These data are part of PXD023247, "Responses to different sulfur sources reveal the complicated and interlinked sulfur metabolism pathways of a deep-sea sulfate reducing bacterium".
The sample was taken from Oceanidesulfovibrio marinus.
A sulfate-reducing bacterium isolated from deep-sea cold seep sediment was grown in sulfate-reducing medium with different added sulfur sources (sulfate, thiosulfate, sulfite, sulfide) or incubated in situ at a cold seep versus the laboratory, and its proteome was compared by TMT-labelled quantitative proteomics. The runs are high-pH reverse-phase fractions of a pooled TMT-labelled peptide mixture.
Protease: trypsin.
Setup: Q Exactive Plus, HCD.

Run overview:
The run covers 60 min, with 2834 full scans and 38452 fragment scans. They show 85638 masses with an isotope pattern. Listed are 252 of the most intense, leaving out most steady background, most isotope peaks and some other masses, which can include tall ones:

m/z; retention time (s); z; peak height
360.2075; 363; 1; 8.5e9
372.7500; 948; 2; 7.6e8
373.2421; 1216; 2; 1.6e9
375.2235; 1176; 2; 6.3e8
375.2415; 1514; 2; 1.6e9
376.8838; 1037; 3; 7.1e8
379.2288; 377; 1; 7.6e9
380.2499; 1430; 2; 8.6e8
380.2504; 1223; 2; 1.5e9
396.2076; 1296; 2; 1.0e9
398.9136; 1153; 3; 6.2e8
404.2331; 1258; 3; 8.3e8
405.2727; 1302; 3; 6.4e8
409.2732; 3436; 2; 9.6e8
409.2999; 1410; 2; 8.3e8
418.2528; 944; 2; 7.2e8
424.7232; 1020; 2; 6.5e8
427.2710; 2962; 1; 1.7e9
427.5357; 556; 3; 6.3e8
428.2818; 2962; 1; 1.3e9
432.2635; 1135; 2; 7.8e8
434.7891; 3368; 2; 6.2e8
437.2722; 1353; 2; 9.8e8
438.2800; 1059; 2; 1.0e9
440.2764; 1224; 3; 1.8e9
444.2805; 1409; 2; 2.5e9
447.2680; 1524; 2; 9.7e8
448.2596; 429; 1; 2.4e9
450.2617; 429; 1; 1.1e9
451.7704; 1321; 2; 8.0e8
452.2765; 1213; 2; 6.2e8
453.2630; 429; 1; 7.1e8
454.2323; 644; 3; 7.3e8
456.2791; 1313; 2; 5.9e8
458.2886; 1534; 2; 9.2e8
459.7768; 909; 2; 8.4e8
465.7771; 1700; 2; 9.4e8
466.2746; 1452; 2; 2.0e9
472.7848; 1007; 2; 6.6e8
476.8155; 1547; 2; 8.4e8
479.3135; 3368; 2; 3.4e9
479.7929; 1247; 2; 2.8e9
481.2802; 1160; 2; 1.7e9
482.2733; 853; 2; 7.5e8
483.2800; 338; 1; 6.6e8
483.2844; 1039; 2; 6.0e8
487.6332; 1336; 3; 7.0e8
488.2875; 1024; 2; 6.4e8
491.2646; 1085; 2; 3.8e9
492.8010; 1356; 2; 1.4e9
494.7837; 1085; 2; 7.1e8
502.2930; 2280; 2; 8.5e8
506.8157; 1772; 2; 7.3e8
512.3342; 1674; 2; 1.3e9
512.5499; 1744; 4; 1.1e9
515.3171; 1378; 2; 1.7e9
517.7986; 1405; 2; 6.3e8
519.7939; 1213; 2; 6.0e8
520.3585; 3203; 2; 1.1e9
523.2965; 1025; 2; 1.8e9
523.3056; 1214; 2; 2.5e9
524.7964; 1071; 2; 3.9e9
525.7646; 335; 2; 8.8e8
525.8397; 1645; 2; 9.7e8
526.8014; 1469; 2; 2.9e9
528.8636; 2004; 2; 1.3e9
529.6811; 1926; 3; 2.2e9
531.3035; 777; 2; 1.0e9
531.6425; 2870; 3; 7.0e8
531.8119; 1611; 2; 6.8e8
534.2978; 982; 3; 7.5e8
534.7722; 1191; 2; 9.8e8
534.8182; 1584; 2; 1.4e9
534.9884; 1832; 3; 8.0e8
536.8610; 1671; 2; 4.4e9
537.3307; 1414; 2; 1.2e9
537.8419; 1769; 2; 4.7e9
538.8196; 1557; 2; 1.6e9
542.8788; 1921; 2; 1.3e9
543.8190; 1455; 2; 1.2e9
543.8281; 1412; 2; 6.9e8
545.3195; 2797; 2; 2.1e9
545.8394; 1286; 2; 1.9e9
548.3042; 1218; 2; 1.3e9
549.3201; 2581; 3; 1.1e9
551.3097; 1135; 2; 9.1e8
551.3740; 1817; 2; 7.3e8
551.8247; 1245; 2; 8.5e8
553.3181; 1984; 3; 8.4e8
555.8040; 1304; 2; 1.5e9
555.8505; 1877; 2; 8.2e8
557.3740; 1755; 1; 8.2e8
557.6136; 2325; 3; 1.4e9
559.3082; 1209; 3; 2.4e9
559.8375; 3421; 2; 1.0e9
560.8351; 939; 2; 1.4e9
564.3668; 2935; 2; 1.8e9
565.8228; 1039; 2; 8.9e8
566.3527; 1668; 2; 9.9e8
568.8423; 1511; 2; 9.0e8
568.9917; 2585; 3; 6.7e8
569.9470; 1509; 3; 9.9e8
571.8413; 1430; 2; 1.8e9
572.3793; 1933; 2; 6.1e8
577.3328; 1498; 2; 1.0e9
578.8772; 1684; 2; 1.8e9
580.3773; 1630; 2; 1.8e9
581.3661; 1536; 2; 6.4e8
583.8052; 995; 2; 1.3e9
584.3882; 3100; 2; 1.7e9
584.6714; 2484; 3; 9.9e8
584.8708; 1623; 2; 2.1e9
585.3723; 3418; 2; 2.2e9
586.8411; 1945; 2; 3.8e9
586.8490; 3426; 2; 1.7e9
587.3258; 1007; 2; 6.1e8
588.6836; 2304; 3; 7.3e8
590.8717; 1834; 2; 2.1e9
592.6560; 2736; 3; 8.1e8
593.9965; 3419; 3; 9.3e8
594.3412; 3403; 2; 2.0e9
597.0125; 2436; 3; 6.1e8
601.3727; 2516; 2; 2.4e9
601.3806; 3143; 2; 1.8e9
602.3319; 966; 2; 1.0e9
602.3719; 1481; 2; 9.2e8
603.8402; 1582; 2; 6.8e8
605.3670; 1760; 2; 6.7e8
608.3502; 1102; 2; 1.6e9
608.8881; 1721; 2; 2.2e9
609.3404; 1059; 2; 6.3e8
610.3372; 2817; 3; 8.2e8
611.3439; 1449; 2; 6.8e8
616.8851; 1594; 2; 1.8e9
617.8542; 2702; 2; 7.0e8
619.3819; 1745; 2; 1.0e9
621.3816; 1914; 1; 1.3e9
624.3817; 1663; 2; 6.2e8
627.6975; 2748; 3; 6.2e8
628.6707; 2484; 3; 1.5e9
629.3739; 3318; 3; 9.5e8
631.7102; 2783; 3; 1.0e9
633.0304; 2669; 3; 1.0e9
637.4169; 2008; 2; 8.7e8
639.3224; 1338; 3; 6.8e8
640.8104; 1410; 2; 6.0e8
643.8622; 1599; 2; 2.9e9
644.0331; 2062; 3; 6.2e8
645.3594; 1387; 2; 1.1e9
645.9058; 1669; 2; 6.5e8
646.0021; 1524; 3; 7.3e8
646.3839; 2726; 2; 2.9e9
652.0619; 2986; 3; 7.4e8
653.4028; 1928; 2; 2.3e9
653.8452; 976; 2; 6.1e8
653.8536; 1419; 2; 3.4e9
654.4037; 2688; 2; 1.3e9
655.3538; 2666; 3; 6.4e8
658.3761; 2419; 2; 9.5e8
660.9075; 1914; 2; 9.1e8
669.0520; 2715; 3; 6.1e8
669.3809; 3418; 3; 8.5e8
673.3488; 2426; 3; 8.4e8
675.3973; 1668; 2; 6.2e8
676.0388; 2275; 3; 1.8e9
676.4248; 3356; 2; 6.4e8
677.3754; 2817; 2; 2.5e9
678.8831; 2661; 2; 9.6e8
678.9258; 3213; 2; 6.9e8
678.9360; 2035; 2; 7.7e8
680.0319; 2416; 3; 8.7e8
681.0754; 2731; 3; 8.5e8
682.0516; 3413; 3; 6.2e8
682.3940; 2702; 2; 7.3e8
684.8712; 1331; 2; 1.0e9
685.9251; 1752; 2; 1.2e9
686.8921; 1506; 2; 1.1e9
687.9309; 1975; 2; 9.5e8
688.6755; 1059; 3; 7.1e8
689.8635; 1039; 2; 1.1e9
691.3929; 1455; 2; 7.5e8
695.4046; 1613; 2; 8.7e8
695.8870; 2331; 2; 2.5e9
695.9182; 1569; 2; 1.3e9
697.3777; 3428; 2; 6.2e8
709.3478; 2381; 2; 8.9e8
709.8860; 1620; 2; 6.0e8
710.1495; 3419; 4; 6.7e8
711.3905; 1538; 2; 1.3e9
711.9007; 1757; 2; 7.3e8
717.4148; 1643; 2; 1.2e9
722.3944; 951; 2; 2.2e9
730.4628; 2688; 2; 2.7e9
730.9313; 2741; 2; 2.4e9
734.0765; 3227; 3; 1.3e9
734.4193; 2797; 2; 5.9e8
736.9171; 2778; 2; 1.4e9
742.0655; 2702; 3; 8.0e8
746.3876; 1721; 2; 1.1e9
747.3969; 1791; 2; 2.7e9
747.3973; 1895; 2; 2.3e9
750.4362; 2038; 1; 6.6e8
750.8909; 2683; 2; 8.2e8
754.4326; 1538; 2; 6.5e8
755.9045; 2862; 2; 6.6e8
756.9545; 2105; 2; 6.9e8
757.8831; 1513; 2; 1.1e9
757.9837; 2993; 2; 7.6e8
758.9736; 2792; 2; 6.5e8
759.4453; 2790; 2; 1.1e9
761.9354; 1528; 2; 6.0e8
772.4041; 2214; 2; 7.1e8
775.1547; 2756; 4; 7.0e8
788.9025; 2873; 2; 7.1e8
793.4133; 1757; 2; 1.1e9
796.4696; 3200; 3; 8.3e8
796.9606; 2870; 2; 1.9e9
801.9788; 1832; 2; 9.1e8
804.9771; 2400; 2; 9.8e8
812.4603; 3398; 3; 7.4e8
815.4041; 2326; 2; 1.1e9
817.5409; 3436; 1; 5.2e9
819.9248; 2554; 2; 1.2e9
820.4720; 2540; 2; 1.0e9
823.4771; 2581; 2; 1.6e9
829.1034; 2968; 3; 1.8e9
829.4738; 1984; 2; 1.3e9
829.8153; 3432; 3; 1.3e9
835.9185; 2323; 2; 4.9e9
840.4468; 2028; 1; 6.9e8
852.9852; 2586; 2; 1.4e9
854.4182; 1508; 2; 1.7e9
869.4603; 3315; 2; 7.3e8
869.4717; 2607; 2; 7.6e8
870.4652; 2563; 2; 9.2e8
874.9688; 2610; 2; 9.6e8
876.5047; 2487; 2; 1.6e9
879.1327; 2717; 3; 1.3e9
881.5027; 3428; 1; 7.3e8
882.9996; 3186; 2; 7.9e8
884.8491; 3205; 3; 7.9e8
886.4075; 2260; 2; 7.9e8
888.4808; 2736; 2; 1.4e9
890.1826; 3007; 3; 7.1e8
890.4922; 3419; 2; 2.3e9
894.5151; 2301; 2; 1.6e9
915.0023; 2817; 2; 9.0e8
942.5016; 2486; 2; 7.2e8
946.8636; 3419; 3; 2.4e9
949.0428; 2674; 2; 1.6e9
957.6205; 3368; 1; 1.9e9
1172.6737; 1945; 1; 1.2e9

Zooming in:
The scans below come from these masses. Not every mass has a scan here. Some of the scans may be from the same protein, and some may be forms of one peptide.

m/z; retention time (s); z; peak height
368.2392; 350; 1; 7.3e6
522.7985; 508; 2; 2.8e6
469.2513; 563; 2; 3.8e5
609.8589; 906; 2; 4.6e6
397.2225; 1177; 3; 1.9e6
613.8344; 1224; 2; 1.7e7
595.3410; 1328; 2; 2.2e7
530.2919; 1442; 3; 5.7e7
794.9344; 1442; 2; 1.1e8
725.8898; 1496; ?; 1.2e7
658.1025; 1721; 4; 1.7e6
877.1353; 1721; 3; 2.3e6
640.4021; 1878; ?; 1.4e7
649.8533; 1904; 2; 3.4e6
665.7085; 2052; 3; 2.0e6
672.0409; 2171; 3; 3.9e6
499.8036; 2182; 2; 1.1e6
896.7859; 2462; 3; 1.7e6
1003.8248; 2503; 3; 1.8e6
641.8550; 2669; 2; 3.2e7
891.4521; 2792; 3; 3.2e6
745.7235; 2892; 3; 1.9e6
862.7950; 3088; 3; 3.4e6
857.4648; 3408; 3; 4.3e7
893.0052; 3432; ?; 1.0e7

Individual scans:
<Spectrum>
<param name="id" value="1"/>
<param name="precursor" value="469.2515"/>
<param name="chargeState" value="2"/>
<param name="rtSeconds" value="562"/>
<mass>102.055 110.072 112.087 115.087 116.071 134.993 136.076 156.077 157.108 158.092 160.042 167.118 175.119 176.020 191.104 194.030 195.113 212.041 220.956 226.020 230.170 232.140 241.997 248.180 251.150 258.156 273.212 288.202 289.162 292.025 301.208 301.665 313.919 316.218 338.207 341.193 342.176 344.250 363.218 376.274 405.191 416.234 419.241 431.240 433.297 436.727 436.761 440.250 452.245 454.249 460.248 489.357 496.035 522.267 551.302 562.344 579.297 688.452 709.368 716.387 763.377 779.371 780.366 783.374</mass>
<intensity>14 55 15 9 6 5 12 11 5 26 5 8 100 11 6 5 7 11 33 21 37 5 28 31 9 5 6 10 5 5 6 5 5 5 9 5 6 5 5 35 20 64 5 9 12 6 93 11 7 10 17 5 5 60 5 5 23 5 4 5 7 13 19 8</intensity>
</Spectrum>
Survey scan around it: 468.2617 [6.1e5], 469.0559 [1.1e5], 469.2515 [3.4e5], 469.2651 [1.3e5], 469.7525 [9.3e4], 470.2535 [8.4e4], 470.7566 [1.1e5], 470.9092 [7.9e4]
Proposed sequence: unknown

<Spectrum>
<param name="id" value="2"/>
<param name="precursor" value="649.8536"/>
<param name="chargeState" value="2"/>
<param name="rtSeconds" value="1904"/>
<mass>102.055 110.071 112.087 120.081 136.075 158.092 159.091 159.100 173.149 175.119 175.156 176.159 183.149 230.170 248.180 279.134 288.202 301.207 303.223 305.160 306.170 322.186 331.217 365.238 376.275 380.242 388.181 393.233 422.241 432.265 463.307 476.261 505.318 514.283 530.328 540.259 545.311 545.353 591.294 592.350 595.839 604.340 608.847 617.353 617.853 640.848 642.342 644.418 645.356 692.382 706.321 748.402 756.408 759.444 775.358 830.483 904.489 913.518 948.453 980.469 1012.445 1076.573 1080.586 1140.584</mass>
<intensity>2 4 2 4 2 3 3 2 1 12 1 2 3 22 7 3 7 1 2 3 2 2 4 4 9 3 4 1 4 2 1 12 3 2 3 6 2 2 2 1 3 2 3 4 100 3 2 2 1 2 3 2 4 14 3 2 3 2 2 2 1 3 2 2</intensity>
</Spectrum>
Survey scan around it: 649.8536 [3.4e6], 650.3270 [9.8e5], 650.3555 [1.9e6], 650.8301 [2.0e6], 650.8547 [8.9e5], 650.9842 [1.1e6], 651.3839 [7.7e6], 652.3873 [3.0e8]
Proposed sequence: (tmt)-TTLVDAM(ox)FR - 99%
Peaks accounted for: [(112.087, "R-NH3 immonium"), (120.081, "F immonium"), (158.092, "y1-NH3"), (175.119, "y1"), (230.170, "cleaved tag"), (303.223, "a1"), (305.160, "y2-NH3"), (322.186, "y2"), (331.217, "b1"), (432.265, "b2"), (476.261, "y4-CH4SO"), (540.259, "y4"), (545.353, "b3"), (617.853, "p-CH4SO^2+"), (640.848, "p-H2O^2+"), (644.418, "b4"), (759.444, "b5"), (830.483, "b6"), (904.489, "y8-CH4SO"), (913.518, "b7-CH4SO")]

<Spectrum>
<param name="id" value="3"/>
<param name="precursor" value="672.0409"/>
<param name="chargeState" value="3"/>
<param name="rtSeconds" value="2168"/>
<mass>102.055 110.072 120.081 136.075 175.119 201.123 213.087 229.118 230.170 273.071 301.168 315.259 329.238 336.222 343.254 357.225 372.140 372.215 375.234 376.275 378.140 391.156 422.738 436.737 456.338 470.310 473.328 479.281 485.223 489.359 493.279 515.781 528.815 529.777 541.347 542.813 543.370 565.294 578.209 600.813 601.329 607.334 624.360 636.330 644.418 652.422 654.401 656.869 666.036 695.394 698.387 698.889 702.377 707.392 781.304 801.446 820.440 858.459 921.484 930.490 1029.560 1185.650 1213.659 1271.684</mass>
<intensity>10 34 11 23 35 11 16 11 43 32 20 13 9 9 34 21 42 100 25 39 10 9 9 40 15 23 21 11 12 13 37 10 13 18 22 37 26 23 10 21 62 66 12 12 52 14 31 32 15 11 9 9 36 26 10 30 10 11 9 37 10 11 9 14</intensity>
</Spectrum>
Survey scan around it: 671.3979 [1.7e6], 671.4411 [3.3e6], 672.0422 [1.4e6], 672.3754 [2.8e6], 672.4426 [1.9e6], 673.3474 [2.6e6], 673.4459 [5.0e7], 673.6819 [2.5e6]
Proposed sequence: (tmt)-IREDELVEVTPESIR - 99%
Peaks accounted for: [(102.055, "E immonium"), (175.119, "y1"), (201.123, "VT internal"), (229.118, "VE internal"), (230.170, "cleaved tag"), (301.168, "y5^2+"), (315.259, "a1"), (343.254, "b1"), (357.225, "y3-H2O"), (372.215, "b4^2+"), (375.234, "y3"), (436.737, "b5^2+"), (493.279, "b6^2+"), (542.813, "b7^2+"), (601.329, "y5"), (607.334, "b8^2+"), (656.869, "b9^2+"), (666.036, "p-H2O^3+"), (698.387, "b10-H2O^2+"), (698.889, "b10-H2O^2+ isotope"), (702.377, "y6"), (707.392, "b10^2+"), (801.446, "y7"), (820.440, "b12^2+"), (930.490, "y8"), (1029.560, "y9"), (1213.659, "b8"), (1271.684, "y11")]

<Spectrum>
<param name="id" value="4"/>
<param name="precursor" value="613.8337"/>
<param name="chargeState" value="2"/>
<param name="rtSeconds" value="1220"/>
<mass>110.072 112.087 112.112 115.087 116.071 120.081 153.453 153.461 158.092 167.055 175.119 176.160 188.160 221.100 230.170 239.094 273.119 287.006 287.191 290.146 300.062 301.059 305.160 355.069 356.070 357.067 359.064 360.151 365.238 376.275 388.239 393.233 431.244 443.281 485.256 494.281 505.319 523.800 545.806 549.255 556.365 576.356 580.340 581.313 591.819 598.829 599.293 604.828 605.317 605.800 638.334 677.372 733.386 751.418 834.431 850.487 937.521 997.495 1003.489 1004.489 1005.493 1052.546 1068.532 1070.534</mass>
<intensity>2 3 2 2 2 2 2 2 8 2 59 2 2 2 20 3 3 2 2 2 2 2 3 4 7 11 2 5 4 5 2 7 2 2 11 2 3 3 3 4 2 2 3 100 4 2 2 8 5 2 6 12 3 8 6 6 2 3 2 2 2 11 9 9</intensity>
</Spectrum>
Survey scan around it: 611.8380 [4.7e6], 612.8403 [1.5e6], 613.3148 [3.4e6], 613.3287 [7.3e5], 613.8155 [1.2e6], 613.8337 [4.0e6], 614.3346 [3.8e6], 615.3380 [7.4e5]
Proposed sequence: (tmt)-YTGSIVSDR - 99%
Peaks accounted for: [(112.087, "R-NH3 immonium"), (158.092, "y1-NH3"), (175.119, "y1"), (230.170, "cleaved tag"), (273.119, "y2-NH3"), (290.146, "y2"), (360.151, "y3-NH3"), (365.238, "a1"), (393.233, "b1"), (494.281, "b2"), (604.828, "p-H2O^2+"), (605.317, "p-NH3^2+"), (638.334, "b4"), (733.386, "y7"), (751.418, "b5"), (834.431, "y8"), (850.487, "b6"), (937.521, "b7"), (1052.546, "b8")]

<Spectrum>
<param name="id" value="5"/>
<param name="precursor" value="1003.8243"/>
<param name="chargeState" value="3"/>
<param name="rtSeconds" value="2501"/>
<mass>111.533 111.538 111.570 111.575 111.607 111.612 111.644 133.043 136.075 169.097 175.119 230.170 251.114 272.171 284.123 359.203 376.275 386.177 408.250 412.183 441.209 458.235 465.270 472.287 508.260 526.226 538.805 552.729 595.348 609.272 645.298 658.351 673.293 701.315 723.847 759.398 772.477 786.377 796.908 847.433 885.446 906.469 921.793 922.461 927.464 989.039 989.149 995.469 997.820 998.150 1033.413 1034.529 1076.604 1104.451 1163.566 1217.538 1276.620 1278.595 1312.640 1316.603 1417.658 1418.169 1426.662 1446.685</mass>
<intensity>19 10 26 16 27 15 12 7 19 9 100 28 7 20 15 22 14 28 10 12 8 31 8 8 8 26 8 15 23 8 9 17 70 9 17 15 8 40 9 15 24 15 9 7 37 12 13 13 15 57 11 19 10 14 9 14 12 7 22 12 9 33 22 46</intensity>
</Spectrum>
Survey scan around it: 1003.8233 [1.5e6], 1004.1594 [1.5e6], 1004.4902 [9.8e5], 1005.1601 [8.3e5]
Proposed sequence: unidentified

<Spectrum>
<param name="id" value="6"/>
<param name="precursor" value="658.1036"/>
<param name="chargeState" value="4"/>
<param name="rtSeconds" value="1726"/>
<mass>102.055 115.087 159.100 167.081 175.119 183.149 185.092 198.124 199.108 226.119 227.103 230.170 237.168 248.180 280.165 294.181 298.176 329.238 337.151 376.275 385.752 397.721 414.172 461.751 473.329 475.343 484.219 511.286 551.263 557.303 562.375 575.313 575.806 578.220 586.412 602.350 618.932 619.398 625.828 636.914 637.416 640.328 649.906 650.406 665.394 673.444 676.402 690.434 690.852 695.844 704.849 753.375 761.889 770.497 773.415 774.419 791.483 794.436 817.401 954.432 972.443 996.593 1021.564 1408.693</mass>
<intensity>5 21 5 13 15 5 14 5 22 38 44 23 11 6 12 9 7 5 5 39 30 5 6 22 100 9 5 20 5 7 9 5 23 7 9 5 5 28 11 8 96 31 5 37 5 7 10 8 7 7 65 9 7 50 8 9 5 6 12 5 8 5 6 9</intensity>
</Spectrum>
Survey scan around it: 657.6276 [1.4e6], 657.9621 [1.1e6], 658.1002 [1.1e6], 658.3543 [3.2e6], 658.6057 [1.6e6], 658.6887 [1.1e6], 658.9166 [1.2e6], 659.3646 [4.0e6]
Proposed sequence: (tmt)-ALNHEQVEEEPQPEPSLPK(tmt) - 99%
Peaks accounted for: [(102.055, "E immonium"), (167.081, "PS-H2O internal"), (185.092, "PS internal"), (198.124, "PQ-CO internal"), (199.108, "EP-CO internal"), (226.119, "PQ internal"), (227.103, "EP internal"), (230.170, "cleaved tag"), (237.168, "y2^2+"), (280.165, "PSL-H2O internal"), (298.176, "PSL internal"), (376.275, "y1"), (385.752, "y5^2+"), (397.721, "b5^2+"), (461.751, "b6^2+"), (473.329, "y2"), (511.286, "b7^2+"), (575.806, "b8^2+"), (586.412, "y3"), (602.350, "y9-H2O^2+"), (640.328, "b9^2+"), (665.394, "b4"), (673.444, "y4"), (695.844, "b10-H2O^2+"), (704.849, "b10^2+"), (753.375, "b11^2+"), (770.497, "y5"), (794.436, "b5"), (817.401, "b12^2+"), (996.593, "y7"), (1021.564, "b7"), (1408.693, "b10")]

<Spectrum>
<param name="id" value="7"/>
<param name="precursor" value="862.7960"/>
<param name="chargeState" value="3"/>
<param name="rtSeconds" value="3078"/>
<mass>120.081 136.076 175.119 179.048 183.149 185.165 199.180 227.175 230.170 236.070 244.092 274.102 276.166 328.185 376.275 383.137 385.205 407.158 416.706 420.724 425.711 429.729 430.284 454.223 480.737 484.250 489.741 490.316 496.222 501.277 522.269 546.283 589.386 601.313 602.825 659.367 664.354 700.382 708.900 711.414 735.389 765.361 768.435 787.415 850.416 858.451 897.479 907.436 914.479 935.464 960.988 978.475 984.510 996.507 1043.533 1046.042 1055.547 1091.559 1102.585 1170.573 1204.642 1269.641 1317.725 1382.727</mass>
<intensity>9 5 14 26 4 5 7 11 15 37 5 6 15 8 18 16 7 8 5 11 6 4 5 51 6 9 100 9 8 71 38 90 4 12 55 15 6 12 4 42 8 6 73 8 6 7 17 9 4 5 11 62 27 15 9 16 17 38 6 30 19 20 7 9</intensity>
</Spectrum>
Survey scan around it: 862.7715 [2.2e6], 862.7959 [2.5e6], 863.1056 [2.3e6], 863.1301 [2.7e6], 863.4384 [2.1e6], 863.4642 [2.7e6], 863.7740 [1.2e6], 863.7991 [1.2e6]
Proposed sequence: (tmt)-SLSM(ox)ADGALLLVDASEGPLPQTR - 99%
Peaks accounted for: [(175.119, "y1"), (199.180, "LL-CO internal"), (227.175, "LL internal"), (230.170, "cleaved tag"), (244.092, "ADG internal"), (274.102, "DAS internal"), (276.166, "y2"), (328.185, "LVD internal"), (430.284, "b2"), (484.250, "y4-NH3"), (501.277, "y4"), (664.354, "b4"), (711.414, "y6"), (735.389, "b5"), (768.435, "y7"), (850.416, "b6"), (897.479, "y8"), (907.436, "b7"), (914.479, "b8-CH4SO"), (978.475, "b8"), (984.510, "y9"), (1055.547, "y10"), (1091.559, "b9"), (1170.573, "y11"), (1204.642, "b10"), (1269.641, "y12"), (1317.725, "b11"), (1382.727, "y13")]

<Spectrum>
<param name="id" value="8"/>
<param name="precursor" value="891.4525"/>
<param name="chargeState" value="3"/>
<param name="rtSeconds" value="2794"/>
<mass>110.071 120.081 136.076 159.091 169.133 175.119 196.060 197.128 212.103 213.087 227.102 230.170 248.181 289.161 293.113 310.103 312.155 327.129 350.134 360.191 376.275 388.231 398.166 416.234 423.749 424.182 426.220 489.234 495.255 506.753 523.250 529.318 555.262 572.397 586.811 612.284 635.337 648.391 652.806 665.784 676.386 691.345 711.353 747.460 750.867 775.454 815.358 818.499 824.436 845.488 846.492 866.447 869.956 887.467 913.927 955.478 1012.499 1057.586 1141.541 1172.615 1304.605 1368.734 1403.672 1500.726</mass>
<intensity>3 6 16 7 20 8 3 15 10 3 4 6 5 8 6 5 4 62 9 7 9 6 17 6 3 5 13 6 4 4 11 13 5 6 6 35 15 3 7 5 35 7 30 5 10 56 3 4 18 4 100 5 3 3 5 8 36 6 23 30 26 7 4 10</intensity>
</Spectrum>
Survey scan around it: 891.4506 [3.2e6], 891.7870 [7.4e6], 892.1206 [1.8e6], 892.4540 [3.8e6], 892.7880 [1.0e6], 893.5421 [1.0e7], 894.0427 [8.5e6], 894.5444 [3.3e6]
Proposed sequence: (tmt)-GELFVAPNDPVYEGMIVGEHNR - 99%
Peaks accounted for: [(110.071, "H immonium"), (120.081, "F immonium"), (136.076, "Y immonium"), (169.133, "PV-CO internal"), (175.119, "y1"), (197.128, "PV internal"), (212.103, "PN internal"), (213.087, "DP internal"), (230.170, "cleaved tag"), (289.161, "y2"), (293.113, "YE internal"), (312.155, "DPV internal"), (327.129, "PND internal"), (350.134, "YEG internal"), (360.191, "PVY internal"), (398.166, "APND internal"), (416.234, "b2"), (424.182, "PNDP internal"), (426.220, "y3"), (489.234, "PVYE internal"), (506.753, "y9^2+"), (523.250, "PNDPV internal"), (529.318, "b3"), (555.262, "y4"), (612.284, "y5"), (648.391, "a4"), (652.806, "y11^2+"), (676.386, "b4"), (711.353, "y6"), (747.460, "a5"), (750.867, "y13^2+"), (775.454, "b5"), (818.499, "a6"), (824.436, "y7"), (846.492, "b6"), (913.927, "y16^2+"), (955.478, "y8"), (1012.499, "y9"), (1057.586, "b8"), (1141.541, "y10"), (1172.615, "b9"), (1304.605, "y11"), (1368.734, "b11"), (1403.672, "y12"), (1500.726, "y13")]

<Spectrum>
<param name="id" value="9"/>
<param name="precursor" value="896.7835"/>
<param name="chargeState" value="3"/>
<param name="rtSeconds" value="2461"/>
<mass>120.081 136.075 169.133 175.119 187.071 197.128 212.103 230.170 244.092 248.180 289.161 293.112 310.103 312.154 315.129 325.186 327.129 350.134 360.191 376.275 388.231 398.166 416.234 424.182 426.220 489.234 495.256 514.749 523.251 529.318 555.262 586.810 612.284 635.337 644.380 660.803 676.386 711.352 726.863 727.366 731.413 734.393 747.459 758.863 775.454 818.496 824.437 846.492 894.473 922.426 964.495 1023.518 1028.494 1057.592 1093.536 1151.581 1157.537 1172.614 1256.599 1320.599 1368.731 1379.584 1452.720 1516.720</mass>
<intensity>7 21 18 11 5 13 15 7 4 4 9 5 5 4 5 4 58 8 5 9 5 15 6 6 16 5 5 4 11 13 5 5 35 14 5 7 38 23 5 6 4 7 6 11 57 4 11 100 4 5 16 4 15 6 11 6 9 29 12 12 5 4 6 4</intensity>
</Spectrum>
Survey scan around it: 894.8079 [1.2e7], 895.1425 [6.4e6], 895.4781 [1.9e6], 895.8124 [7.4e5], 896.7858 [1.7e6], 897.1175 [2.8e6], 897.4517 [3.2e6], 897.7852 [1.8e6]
Compared with scan 8, the neutral mass is about 15.99 Da heavier. Recurring here: that scan's b11, y1, y2, y3, y4, y5, y6 and y7. Moved by the same mass, divided by the ion's charge: that scan's y9 to 1028.494, y9^2+ to 514.749, y10 to 1157.537, y11 to 1320.599, y11^2+ to 660.803.
Proposed sequence: (tmt)-GELFVAPNDPVYEGM(ox)IVGEHNR - 99%
Peaks accounted for: [(120.081, "F immonium"), (136.075, "Y immonium"), (169.133, "PV-CO internal"), (175.119, "y1"), (187.071, "EG internal"), (197.128, "PV internal"), (212.103, "PN internal"), (230.170, "cleaved tag"), (289.161, "y2"), (293.112, "YE internal"), (312.154, "DPV internal"), (327.129, "PND internal"), (350.134, "YEG internal"), (360.191, "PVY internal"), (398.166, "APND internal"), (416.234, "b2"), (424.182, "PNDP internal"), (426.220, "y3"), (489.234, "PVYE internal"), (514.749, "y9^2+"), (523.251, "PNDPV internal"), (529.318, "b3"), (555.262, "y4"), (612.284, "y5"), (660.803, "y11^2+"), (676.386, "b4"), (711.352, "y6"), (726.863, "y13-CH4SO^2+"), (727.366, "y13-CH4SO^2+ isotope"), (747.459, "a5"), (758.863, "y13^2+"), (775.454, "b5"), (818.496, "a6"), (824.437, "y7"), (846.492, "b6"), (964.495, "y9-CH4SO"), (1028.494, "y9"), (1057.592, "b8"), (1093.536, "y10-CH4SO"), (1157.537, "y10"), (1172.614, "b9"), (1256.599, "y11-CH4SO"), (1320.599, "y11"), (1368.731, "b11"), (1452.720, "y13-CH4SO"), (1516.720, "y13")]

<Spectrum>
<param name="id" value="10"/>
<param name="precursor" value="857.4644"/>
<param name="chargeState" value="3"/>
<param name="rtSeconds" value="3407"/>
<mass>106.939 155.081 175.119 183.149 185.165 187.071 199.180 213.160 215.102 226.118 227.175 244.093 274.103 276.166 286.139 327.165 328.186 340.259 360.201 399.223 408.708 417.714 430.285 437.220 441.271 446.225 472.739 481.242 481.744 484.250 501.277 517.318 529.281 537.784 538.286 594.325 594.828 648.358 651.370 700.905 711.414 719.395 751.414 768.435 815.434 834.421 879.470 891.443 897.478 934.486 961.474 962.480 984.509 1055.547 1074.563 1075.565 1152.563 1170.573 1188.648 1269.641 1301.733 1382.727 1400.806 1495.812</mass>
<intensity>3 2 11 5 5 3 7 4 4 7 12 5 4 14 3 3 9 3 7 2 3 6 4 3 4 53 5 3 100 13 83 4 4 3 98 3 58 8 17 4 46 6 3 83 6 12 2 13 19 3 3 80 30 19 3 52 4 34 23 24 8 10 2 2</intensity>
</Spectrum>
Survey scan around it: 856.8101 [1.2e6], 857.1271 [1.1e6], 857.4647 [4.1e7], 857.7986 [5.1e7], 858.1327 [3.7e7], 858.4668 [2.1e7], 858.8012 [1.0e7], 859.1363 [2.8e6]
Against scan 7, the neutral mass is about 15.99 Da lighter. Recurring here: scan 7's y6, y7, y8, y9, y10, y11, y12 and y13. Shifted by that mass: scan 7's b4 to 648.358, b5 to 719.395, b6 to 834.421, b7 to 891.443, b8 to 962.480.
Proposed sequence: (tmt)-SLSMADGALLLVDASEGPLPQTR - 99%
Peaks accounted for: [(155.081, "GP internal"), (175.119, "y1"), (185.165, "LV-CO internal"), (187.071, "AD internal"), (199.180, "LL-CO internal"), (213.160, "LV internal"), (215.102, "VD internal"), (226.118, "PQ internal"), (227.175, "LL internal"), (244.093, "ADG internal"), (274.103, "DAS internal"), (276.166, "y2"), (286.139, "VDA internal"), (327.165, "PQT internal"), (328.186, "LVD internal"), (340.259, "LLL internal"), (399.223, "LVDA internal"), (430.285, "b2"), (441.271, "LLVD internal"), (484.250, "y4-NH3"), (501.277, "y4"), (517.318, "b3"), (648.358, "b4"), (711.414, "y6"), (719.395, "b5"), (751.414, "y7-NH3"), (768.435, "y7"), (834.421, "b6"), (879.470, "y8-H2O"), (891.443, "b7"), (897.478, "y8"), (934.486, "a8"), (962.480, "b8"), (984.509, "y9"), (1055.547, "y10"), (1075.565, "b9"), (1152.563, "y11-H2O"), (1170.573, "y11"), (1188.648, "b10"), (1269.641, "y12"), (1301.733, "b11"), (1382.727, "y13"), (1400.806, "b12"), (1495.812, "y14")]

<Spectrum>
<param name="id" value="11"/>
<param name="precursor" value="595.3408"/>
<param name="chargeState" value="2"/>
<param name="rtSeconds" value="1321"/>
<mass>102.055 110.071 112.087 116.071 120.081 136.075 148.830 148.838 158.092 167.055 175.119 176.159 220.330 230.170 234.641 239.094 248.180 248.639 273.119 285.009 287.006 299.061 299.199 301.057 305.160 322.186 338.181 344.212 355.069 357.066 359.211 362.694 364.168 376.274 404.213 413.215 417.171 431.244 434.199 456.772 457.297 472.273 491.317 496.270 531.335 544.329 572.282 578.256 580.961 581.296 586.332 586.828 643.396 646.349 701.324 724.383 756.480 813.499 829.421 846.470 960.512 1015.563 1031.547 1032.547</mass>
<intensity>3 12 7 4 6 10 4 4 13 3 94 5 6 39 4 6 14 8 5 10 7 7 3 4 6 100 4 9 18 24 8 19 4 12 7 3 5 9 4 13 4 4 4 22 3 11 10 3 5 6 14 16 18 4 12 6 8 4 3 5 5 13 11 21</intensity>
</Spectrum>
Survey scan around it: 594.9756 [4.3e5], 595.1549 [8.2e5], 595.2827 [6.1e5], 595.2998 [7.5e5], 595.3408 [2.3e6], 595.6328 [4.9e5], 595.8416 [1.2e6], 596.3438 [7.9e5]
Proposed sequence: (tmt)-NSIVLGSDR - 99%
Peaks accounted for: [(112.087, "R-NH3 immonium"), (158.092, "y1-NH3"), (175.119, "y1"), (230.170, "cleaved tag"), (273.119, "y2-NH3"), (344.212, "b1"), (417.171, "y4-NH3"), (431.244, "b2"), (434.199, "y4"), (544.329, "b3"), (586.332, "p-H2O^2+"), (586.828, "p-NH3^2+"), (643.396, "b4"), (646.349, "y6"), (756.480, "b5"), (813.499, "b6"), (846.470, "y8"), (1015.563, "b8")]

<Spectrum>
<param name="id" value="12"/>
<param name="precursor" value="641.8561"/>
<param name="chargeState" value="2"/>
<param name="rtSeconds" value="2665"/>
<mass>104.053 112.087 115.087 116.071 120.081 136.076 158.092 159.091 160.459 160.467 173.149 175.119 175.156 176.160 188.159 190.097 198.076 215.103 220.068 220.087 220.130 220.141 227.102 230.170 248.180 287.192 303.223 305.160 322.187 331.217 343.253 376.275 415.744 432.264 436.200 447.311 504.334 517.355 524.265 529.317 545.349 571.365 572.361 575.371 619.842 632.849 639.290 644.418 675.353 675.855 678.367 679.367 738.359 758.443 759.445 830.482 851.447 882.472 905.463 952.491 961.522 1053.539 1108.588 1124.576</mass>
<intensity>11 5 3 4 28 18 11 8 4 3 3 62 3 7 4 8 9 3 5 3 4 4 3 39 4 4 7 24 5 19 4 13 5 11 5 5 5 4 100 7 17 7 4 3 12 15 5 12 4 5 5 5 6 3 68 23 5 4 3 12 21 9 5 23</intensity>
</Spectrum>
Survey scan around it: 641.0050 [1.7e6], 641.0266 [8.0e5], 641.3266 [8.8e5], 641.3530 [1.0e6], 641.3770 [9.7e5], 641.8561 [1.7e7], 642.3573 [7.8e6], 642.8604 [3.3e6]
Relative to scan 2, the neutral mass is about 16.00 Da lighter. The peaks in common include scan 2's b1, b2, b3, b4, b5, b6, y1 and y2. Shifted by that mass: scan 2's y4 to 524.265.
Proposed sequence: (tmt)-TTLVDAMFR - 99%
Peaks accounted for: [(104.053, "M immonium"), (112.087, "R-NH3 immonium"), (120.081, "F immonium"), (158.092, "y1-NH3"), (175.119, "y1"), (215.103, "VD internal"), (230.170, "cleaved tag"), (303.223, "a1"), (305.160, "y2-NH3"), (322.187, "y2"), (331.217, "b1"), (432.264, "b2"), (436.200, "y3-NH3"), (517.355, "a3"), (524.265, "y4"), (545.349, "b3"), (632.849, "p-H2O^2+"), (639.290, "y5"), (644.418, "b4"), (738.359, "y6"), (759.445, "b5"), (830.482, "b6"), (851.447, "y7"), (952.491, "y8"), (961.522, "b7"), (1108.588, "b8")]

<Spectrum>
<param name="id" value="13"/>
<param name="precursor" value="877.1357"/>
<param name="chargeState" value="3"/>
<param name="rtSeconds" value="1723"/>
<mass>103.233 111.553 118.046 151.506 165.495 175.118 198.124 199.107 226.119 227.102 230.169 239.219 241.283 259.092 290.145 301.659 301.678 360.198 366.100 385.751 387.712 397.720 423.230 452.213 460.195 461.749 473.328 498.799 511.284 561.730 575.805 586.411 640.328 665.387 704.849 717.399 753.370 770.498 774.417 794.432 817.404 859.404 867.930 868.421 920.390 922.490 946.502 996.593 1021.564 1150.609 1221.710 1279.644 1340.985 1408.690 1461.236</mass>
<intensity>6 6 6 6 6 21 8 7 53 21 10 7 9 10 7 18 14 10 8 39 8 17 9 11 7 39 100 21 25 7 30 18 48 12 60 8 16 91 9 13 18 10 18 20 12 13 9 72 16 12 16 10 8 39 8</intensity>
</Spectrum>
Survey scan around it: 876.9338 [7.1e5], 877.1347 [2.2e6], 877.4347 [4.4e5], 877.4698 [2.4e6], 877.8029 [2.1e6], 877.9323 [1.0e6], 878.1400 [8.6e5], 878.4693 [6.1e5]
The same neutral mass as scan 6, in a different charge state and at about the same time. The peaks in common include scan 6's b10^2+, b11^2+, b12^2+, y2, y3, y5, y5^2+ and y7.
Proposed sequence: (tmt)-ALNHEQVEEEPQPEPSLPK(tmt) - 99%
Peaks accounted for: [(198.124, "PQ-CO internal"), (199.107, "EP-CO internal"), (226.119, "PQ internal"), (227.102, "EP internal"), (230.169, "cleaved tag"), (259.092, "EE internal"), (385.751, "y5^2+"), (397.720, "b5^2+"), (452.213, "EPQP internal"), (461.749, "b6^2+"), (473.328, "y2"), (498.799, "y7^2+"), (511.284, "b7^2+"), (575.805, "b8^2+"), (586.411, "y3"), (640.328, "b9^2+"), (665.387, "b4"), (704.849, "b10^2+"), (753.370, "b11^2+"), (770.498, "y5"), (794.432, "b5"), (817.404, "b12^2+"), (922.490, "b6"), (996.593, "y7"), (1021.564, "b7"), (1150.609, "b8"), (1221.710, "y9"), (1279.644, "b9"), (1408.690, "b10")]

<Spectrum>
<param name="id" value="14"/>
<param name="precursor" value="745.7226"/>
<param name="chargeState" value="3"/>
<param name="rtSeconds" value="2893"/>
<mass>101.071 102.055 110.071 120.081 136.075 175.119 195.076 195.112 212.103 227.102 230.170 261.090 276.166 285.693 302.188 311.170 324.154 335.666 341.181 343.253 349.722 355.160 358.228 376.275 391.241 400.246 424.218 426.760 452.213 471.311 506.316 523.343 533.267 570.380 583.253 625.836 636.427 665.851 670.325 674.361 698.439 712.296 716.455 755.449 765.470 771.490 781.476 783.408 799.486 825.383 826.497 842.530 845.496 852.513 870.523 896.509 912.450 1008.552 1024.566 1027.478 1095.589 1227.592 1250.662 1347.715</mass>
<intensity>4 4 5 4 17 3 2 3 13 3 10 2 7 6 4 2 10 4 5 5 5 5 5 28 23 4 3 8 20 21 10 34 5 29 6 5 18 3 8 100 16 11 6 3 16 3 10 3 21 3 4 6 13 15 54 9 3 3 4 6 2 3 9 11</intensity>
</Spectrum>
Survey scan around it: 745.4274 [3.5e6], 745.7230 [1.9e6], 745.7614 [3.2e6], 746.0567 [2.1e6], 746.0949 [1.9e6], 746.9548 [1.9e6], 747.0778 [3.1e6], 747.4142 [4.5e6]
Proposed sequence: (tmt)-LYPLEYSLDELHQETR - 99%
Peaks accounted for: [(101.071, "Q immonium"), (102.055, "E immonium"), (110.071, "H immonium"), (136.075, "Y immonium"), (175.119, "y1"), (230.170, "cleaved tag"), (276.166, "y2"), (335.666, "y5^2+"), (343.253, "b1"), (506.316, "b2"), (533.267, "y4"), (670.325, "y5"), (698.439, "b4-H2O"), (716.455, "b4"), (783.408, "y6"), (845.496, "b5"), (912.450, "y7"), (1008.552, "b6"), (1027.478, "y8"), (1095.589, "b7"), (1227.592, "y10")]

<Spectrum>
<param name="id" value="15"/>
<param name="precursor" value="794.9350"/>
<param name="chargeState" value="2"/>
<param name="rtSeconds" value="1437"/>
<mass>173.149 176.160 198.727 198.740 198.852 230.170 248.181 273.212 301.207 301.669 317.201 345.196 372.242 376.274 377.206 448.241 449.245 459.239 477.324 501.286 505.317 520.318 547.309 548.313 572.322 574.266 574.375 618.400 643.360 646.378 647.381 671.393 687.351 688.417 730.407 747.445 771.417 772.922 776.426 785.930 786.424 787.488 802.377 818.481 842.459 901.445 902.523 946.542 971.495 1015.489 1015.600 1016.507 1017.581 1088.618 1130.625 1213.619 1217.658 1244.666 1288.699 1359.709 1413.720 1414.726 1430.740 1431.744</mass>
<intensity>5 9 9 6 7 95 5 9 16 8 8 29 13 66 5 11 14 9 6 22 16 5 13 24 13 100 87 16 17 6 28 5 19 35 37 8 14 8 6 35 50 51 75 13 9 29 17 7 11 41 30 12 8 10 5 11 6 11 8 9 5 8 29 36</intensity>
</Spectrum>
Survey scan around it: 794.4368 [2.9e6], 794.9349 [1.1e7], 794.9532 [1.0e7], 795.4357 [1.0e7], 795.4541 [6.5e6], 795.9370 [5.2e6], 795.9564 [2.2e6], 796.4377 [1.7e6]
Proposed sequence: (tmt)-DNDIDVNPTK(tmt) - 99%
Peaks accounted for: [(230.170, "cleaved tag"), (317.201, "a1"), (345.196, "b1"), (376.274, "y1"), (459.239, "b2"), (477.324, "y2"), (574.266, "b3"), (574.375, "y3"), (671.393, "y4-NH3"), (687.351, "b4"), (688.417, "y4"), (785.930, "p-H2O^2+"), (786.424, "p-NH3^2+"), (787.488, "y5"), (802.377, "b5"), (901.445, "b6"), (1015.489, "b7"), (1015.600, "y7"), (1130.625, "y8"), (1244.666, "y9")]

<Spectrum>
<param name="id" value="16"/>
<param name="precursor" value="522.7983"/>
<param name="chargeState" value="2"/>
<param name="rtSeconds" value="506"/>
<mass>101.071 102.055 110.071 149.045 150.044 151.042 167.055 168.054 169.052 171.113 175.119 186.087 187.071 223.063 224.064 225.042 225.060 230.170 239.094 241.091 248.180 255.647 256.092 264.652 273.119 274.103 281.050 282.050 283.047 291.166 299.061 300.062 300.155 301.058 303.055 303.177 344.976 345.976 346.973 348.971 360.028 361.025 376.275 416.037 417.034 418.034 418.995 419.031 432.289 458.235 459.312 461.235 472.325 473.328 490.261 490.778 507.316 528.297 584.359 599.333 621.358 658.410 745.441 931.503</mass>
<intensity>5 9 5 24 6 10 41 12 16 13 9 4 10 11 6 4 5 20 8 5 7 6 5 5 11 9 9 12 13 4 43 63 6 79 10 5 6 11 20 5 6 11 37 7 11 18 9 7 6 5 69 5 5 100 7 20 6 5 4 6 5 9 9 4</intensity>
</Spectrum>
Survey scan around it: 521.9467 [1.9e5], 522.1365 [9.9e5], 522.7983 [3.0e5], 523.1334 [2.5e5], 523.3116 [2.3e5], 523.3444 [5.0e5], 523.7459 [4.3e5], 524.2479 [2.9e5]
Proposed sequence: IGESGQPK(tmt) - 99%
Peaks accounted for: [(101.071, "Q immonium"), (102.055, "E immonium"), (171.113, "b2"), (230.170, "cleaved tag"), (300.155, "b3"), (376.275, "y1"), (473.328, "y2"), (584.359, "y3-NH3"), (658.410, "y4"), (745.441, "y5"), (931.503, "y7")]

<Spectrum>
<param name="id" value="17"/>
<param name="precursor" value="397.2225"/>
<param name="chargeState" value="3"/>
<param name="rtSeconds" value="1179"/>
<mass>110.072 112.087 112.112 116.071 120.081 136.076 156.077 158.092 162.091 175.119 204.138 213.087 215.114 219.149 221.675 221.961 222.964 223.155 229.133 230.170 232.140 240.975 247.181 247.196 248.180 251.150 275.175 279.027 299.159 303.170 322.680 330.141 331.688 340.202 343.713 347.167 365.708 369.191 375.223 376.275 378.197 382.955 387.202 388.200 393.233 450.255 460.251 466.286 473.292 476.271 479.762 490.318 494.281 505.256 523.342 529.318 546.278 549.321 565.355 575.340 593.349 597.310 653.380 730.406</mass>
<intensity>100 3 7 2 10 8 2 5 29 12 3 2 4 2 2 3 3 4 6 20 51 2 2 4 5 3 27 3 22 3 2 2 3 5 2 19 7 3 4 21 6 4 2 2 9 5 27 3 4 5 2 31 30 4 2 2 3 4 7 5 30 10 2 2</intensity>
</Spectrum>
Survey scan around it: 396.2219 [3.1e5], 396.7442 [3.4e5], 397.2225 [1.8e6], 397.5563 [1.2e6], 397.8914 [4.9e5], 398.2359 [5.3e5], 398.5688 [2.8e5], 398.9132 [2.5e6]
Proposed sequence: (tmt)-YTVHLDGR - 99%
Peaks accounted for: [(110.072, "H immonium"), (112.087, "R-NH3 immonium"), (136.076, "Y immonium"), (158.092, "y1-NH3"), (175.119, "y1"), (215.114, "y2-NH3"), (223.155, "HL-CO internal"), (230.170, "cleaved tag"), (232.140, "y2"), (251.150, "HL internal"), (299.159, "y5^2+"), (330.141, "y3-NH3"), (347.167, "y3"), (365.708, "b4^2+"), (393.233, "b1"), (460.251, "y4"), (466.286, "a2"), (476.271, "b2-H2O"), (479.762, "b6^2+"), (494.281, "b2"), (565.355, "a3"), (575.340, "b3-H2O"), (593.349, "b3"), (597.310, "y5"), (730.406, "b4")]

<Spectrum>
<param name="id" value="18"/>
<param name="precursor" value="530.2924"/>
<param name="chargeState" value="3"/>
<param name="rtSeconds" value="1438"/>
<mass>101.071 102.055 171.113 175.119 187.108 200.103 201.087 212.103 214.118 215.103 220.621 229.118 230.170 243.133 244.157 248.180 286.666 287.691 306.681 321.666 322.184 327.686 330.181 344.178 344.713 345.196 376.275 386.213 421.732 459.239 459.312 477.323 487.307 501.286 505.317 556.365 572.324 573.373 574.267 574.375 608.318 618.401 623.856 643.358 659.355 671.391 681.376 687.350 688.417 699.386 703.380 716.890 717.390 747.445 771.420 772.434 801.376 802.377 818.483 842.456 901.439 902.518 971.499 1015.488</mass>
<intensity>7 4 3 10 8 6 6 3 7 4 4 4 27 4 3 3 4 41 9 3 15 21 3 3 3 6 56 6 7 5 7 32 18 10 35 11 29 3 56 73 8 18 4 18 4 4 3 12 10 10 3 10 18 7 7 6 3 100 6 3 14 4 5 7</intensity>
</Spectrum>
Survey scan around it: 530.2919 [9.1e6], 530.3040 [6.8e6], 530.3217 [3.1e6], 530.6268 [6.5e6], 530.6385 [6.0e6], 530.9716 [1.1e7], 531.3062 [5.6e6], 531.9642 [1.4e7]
Same neutral mass as scan 15, at another charge and at about the same time. Shared peaks include scan 15's b4, b5, b6, b7, y1, y2, y3 and y4.
Proposed sequence: (tmt)-DNDIDVNPTK(tmt) - 99%
Peaks accounted for: [(187.108, "DV-CO internal"), (212.103, "NP internal"), (214.118, "VN internal"), (215.103, "DV internal"), (229.118, "DI internal"), (230.170, "cleaved tag"), (287.691, "y3^2+"), (344.713, "y4^2+"), (345.196, "b1"), (376.275, "y1"), (459.239, "b2"), (459.312, "y2-H2O"), (477.323, "y2"), (556.365, "y3-H2O"), (574.267, "b3"), (574.375, "y3"), (659.355, "a4"), (671.391, "y4-NH3"), (687.350, "b4"), (688.417, "y4"), (802.377, "b5"), (901.439, "b6"), (902.518, "y6"), (1015.488, "b7")]
Apparently also in the isolation window: (tmt)-AAEAAQAEIEK(tmt), charge 3, m/z 530.30; its peaks: b3 501.286, y2 505.317, b4 572.324, y3 618.401, b5 643.358, y4 747.445, b6 771.420, y5 818.483, b7 842.456, b8 971.499

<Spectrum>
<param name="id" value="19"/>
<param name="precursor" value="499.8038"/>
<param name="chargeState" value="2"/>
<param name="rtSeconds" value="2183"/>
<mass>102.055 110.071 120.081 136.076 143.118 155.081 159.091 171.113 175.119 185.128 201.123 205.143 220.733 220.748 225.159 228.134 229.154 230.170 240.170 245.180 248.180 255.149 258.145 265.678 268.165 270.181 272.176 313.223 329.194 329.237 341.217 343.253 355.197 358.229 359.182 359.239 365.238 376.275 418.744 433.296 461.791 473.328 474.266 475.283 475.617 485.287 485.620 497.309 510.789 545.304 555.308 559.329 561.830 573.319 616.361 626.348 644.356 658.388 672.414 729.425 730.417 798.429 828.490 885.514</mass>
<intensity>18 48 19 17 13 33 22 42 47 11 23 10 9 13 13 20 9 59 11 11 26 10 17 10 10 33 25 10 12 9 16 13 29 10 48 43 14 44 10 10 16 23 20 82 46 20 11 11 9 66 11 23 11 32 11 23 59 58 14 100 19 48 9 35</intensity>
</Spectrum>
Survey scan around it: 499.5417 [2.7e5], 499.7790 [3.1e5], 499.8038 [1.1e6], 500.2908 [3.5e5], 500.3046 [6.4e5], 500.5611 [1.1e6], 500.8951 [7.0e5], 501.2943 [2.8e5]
Proposed sequence: LGVALADLAR - 99%
Peaks accounted for: [(143.118, "a2"), (171.113, "b2"), (175.119, "y1"), (228.134, "GVA internal"), (270.181, "b3"), (313.223, "a4"), (341.217, "b4"), (359.239, "y3"), (474.266, "y4"), (545.304, "y5"), (658.388, "y6"), (729.425, "y7"), (828.490, "y8"), (885.514, "y9")]

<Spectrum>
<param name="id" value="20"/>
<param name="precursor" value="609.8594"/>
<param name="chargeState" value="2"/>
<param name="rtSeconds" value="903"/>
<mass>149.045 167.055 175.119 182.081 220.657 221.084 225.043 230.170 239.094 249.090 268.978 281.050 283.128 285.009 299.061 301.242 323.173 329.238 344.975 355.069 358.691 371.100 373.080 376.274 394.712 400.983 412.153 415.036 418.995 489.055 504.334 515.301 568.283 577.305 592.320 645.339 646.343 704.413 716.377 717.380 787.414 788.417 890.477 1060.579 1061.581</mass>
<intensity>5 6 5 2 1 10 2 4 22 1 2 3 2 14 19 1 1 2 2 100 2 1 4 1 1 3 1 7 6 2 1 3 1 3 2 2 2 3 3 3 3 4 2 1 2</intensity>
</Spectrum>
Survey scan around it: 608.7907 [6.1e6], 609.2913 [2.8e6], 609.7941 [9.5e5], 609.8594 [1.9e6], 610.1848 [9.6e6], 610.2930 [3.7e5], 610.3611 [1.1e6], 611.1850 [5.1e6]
Proposed sequence: (tmt)-VADAEQK(tmt) - 90%
Peaks accounted for: [(230.170, "cleaved tag"), (301.242, "a1"), (329.238, "b1"), (376.274, "y1"), (504.334, "y2"), (515.301, "b3"), (704.413, "y4"), (890.477, "y6")]

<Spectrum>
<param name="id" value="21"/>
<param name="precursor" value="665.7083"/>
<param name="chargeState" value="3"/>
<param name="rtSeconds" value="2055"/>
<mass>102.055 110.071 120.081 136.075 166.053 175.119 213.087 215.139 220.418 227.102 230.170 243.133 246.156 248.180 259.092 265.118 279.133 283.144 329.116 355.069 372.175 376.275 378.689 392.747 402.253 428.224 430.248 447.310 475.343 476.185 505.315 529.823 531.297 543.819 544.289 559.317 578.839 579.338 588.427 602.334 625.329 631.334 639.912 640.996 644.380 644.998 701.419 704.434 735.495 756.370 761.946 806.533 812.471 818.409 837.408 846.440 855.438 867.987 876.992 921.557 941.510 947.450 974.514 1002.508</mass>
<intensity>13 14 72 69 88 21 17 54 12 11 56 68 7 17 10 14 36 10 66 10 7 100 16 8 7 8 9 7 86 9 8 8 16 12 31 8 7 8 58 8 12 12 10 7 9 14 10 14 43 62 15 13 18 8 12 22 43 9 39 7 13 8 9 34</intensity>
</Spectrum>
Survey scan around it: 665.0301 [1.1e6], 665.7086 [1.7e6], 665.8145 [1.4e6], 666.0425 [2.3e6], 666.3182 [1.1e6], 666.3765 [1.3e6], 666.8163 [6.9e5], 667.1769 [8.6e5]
Proposed sequence: IEETDEK(tmt)DAFLVK(tmt) - 99%
Peaks accounted for: [(102.055, "E immonium"), (120.081, "F immonium"), (215.139, "a2"), (230.170, "cleaved tag"), (243.133, "b2"), (259.092, "EE internal"), (372.175, "b3"), (376.275, "y1"), (475.343, "y2"), (588.427, "y3"), (602.334, "DEK(tmt) internal"), (639.912, "y7^2+"), (704.434, "y8^2+"), (735.495, "y4"), (761.946, "y9^2+"), (806.533, "y5"), (812.471, "y10^2+"), (867.987, "y11-H2O^2+"), (876.992, "y11^2+"), (921.557, "y6"), (941.510, "y12^2+")]

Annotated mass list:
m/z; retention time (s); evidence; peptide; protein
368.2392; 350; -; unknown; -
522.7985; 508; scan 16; IGESGQPK(tmt); typA
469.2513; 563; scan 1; unknown; -
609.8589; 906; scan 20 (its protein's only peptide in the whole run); (tmt)-VADAEQK(tmt); fliW (rests on one peptide)
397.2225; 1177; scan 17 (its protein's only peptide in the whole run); (tmt)-YTVHLDGR; ABC transporter ATP-binding protein (A0ABX6NB35) (rests on one peptide)
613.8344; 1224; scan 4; (tmt)-YTGSIVSDR; typA
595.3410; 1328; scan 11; (tmt)-NSIVLGSDR; DUF2254 domain-containing protein (A0ABX6NGI4)
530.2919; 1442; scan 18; (tmt)-DNDIDVNPTK(tmt); typA
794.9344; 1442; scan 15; (tmt)-DNDIDVNPTK(tmt); typA
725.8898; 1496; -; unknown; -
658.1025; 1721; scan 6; (tmt)-ALNHEQVEEEPQPEPSLPK(tmt); DUF2254 domain-containing protein (A0ABX6NGI4)
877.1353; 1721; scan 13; (tmt)-ALNHEQVEEEPQPEPSLPK(tmt); DUF2254 domain-containing protein (A0ABX6NGI4)
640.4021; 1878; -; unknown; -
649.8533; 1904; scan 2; (tmt)-TTLVDAM(ox)FR; typA
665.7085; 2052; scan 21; IEETDEK(tmt)DAFLVK(tmt); typA
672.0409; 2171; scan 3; (tmt)-IREDELVEVTPESIR; typA
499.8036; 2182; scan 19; LGVALADLAR; DUF2254 domain-containing protein (A0ABX6NGI4)
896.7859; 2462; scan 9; (tmt)-GELFVAPNDPVYEGM(ox)IVGEHNR; typA
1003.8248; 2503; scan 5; unknown; -
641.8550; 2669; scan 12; (tmt)-TTLVDAMFR; typA
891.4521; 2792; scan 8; (tmt)-GELFVAPNDPVYEGMIVGEHNR; typA
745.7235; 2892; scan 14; (tmt)-LYPLEYSLDELHQETR; DUF2254 domain-containing protein (A0ABX6NGI4)
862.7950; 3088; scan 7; (tmt)-SLSM(ox)ADGALLLVDASEGPLPQTR; typA
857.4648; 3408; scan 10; (tmt)-SLSMADGALLLVDASEGPLPQTR; typA
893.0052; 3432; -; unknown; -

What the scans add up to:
- Scans 2, 3, 4, 7, 8, 9, 10, 12, 15, 16, 18 and 21: 8 peptides of Large ribosomal subunit assembly factor BipA (typA, A0A6P1ZH34). These scans cover residues 20-28, 89-111, 240-247, 347-359, 483-491, 507-538 and 571-585 of its 609 residues.
- Scans 6, 11, 13, 14 and 19: 4 peptides of DUF2254 domain-containing protein (E8L03_10495, A0ABX6NGI4). These scans cover residues 187-221, 292-300 and 338-347 of its 457 residues.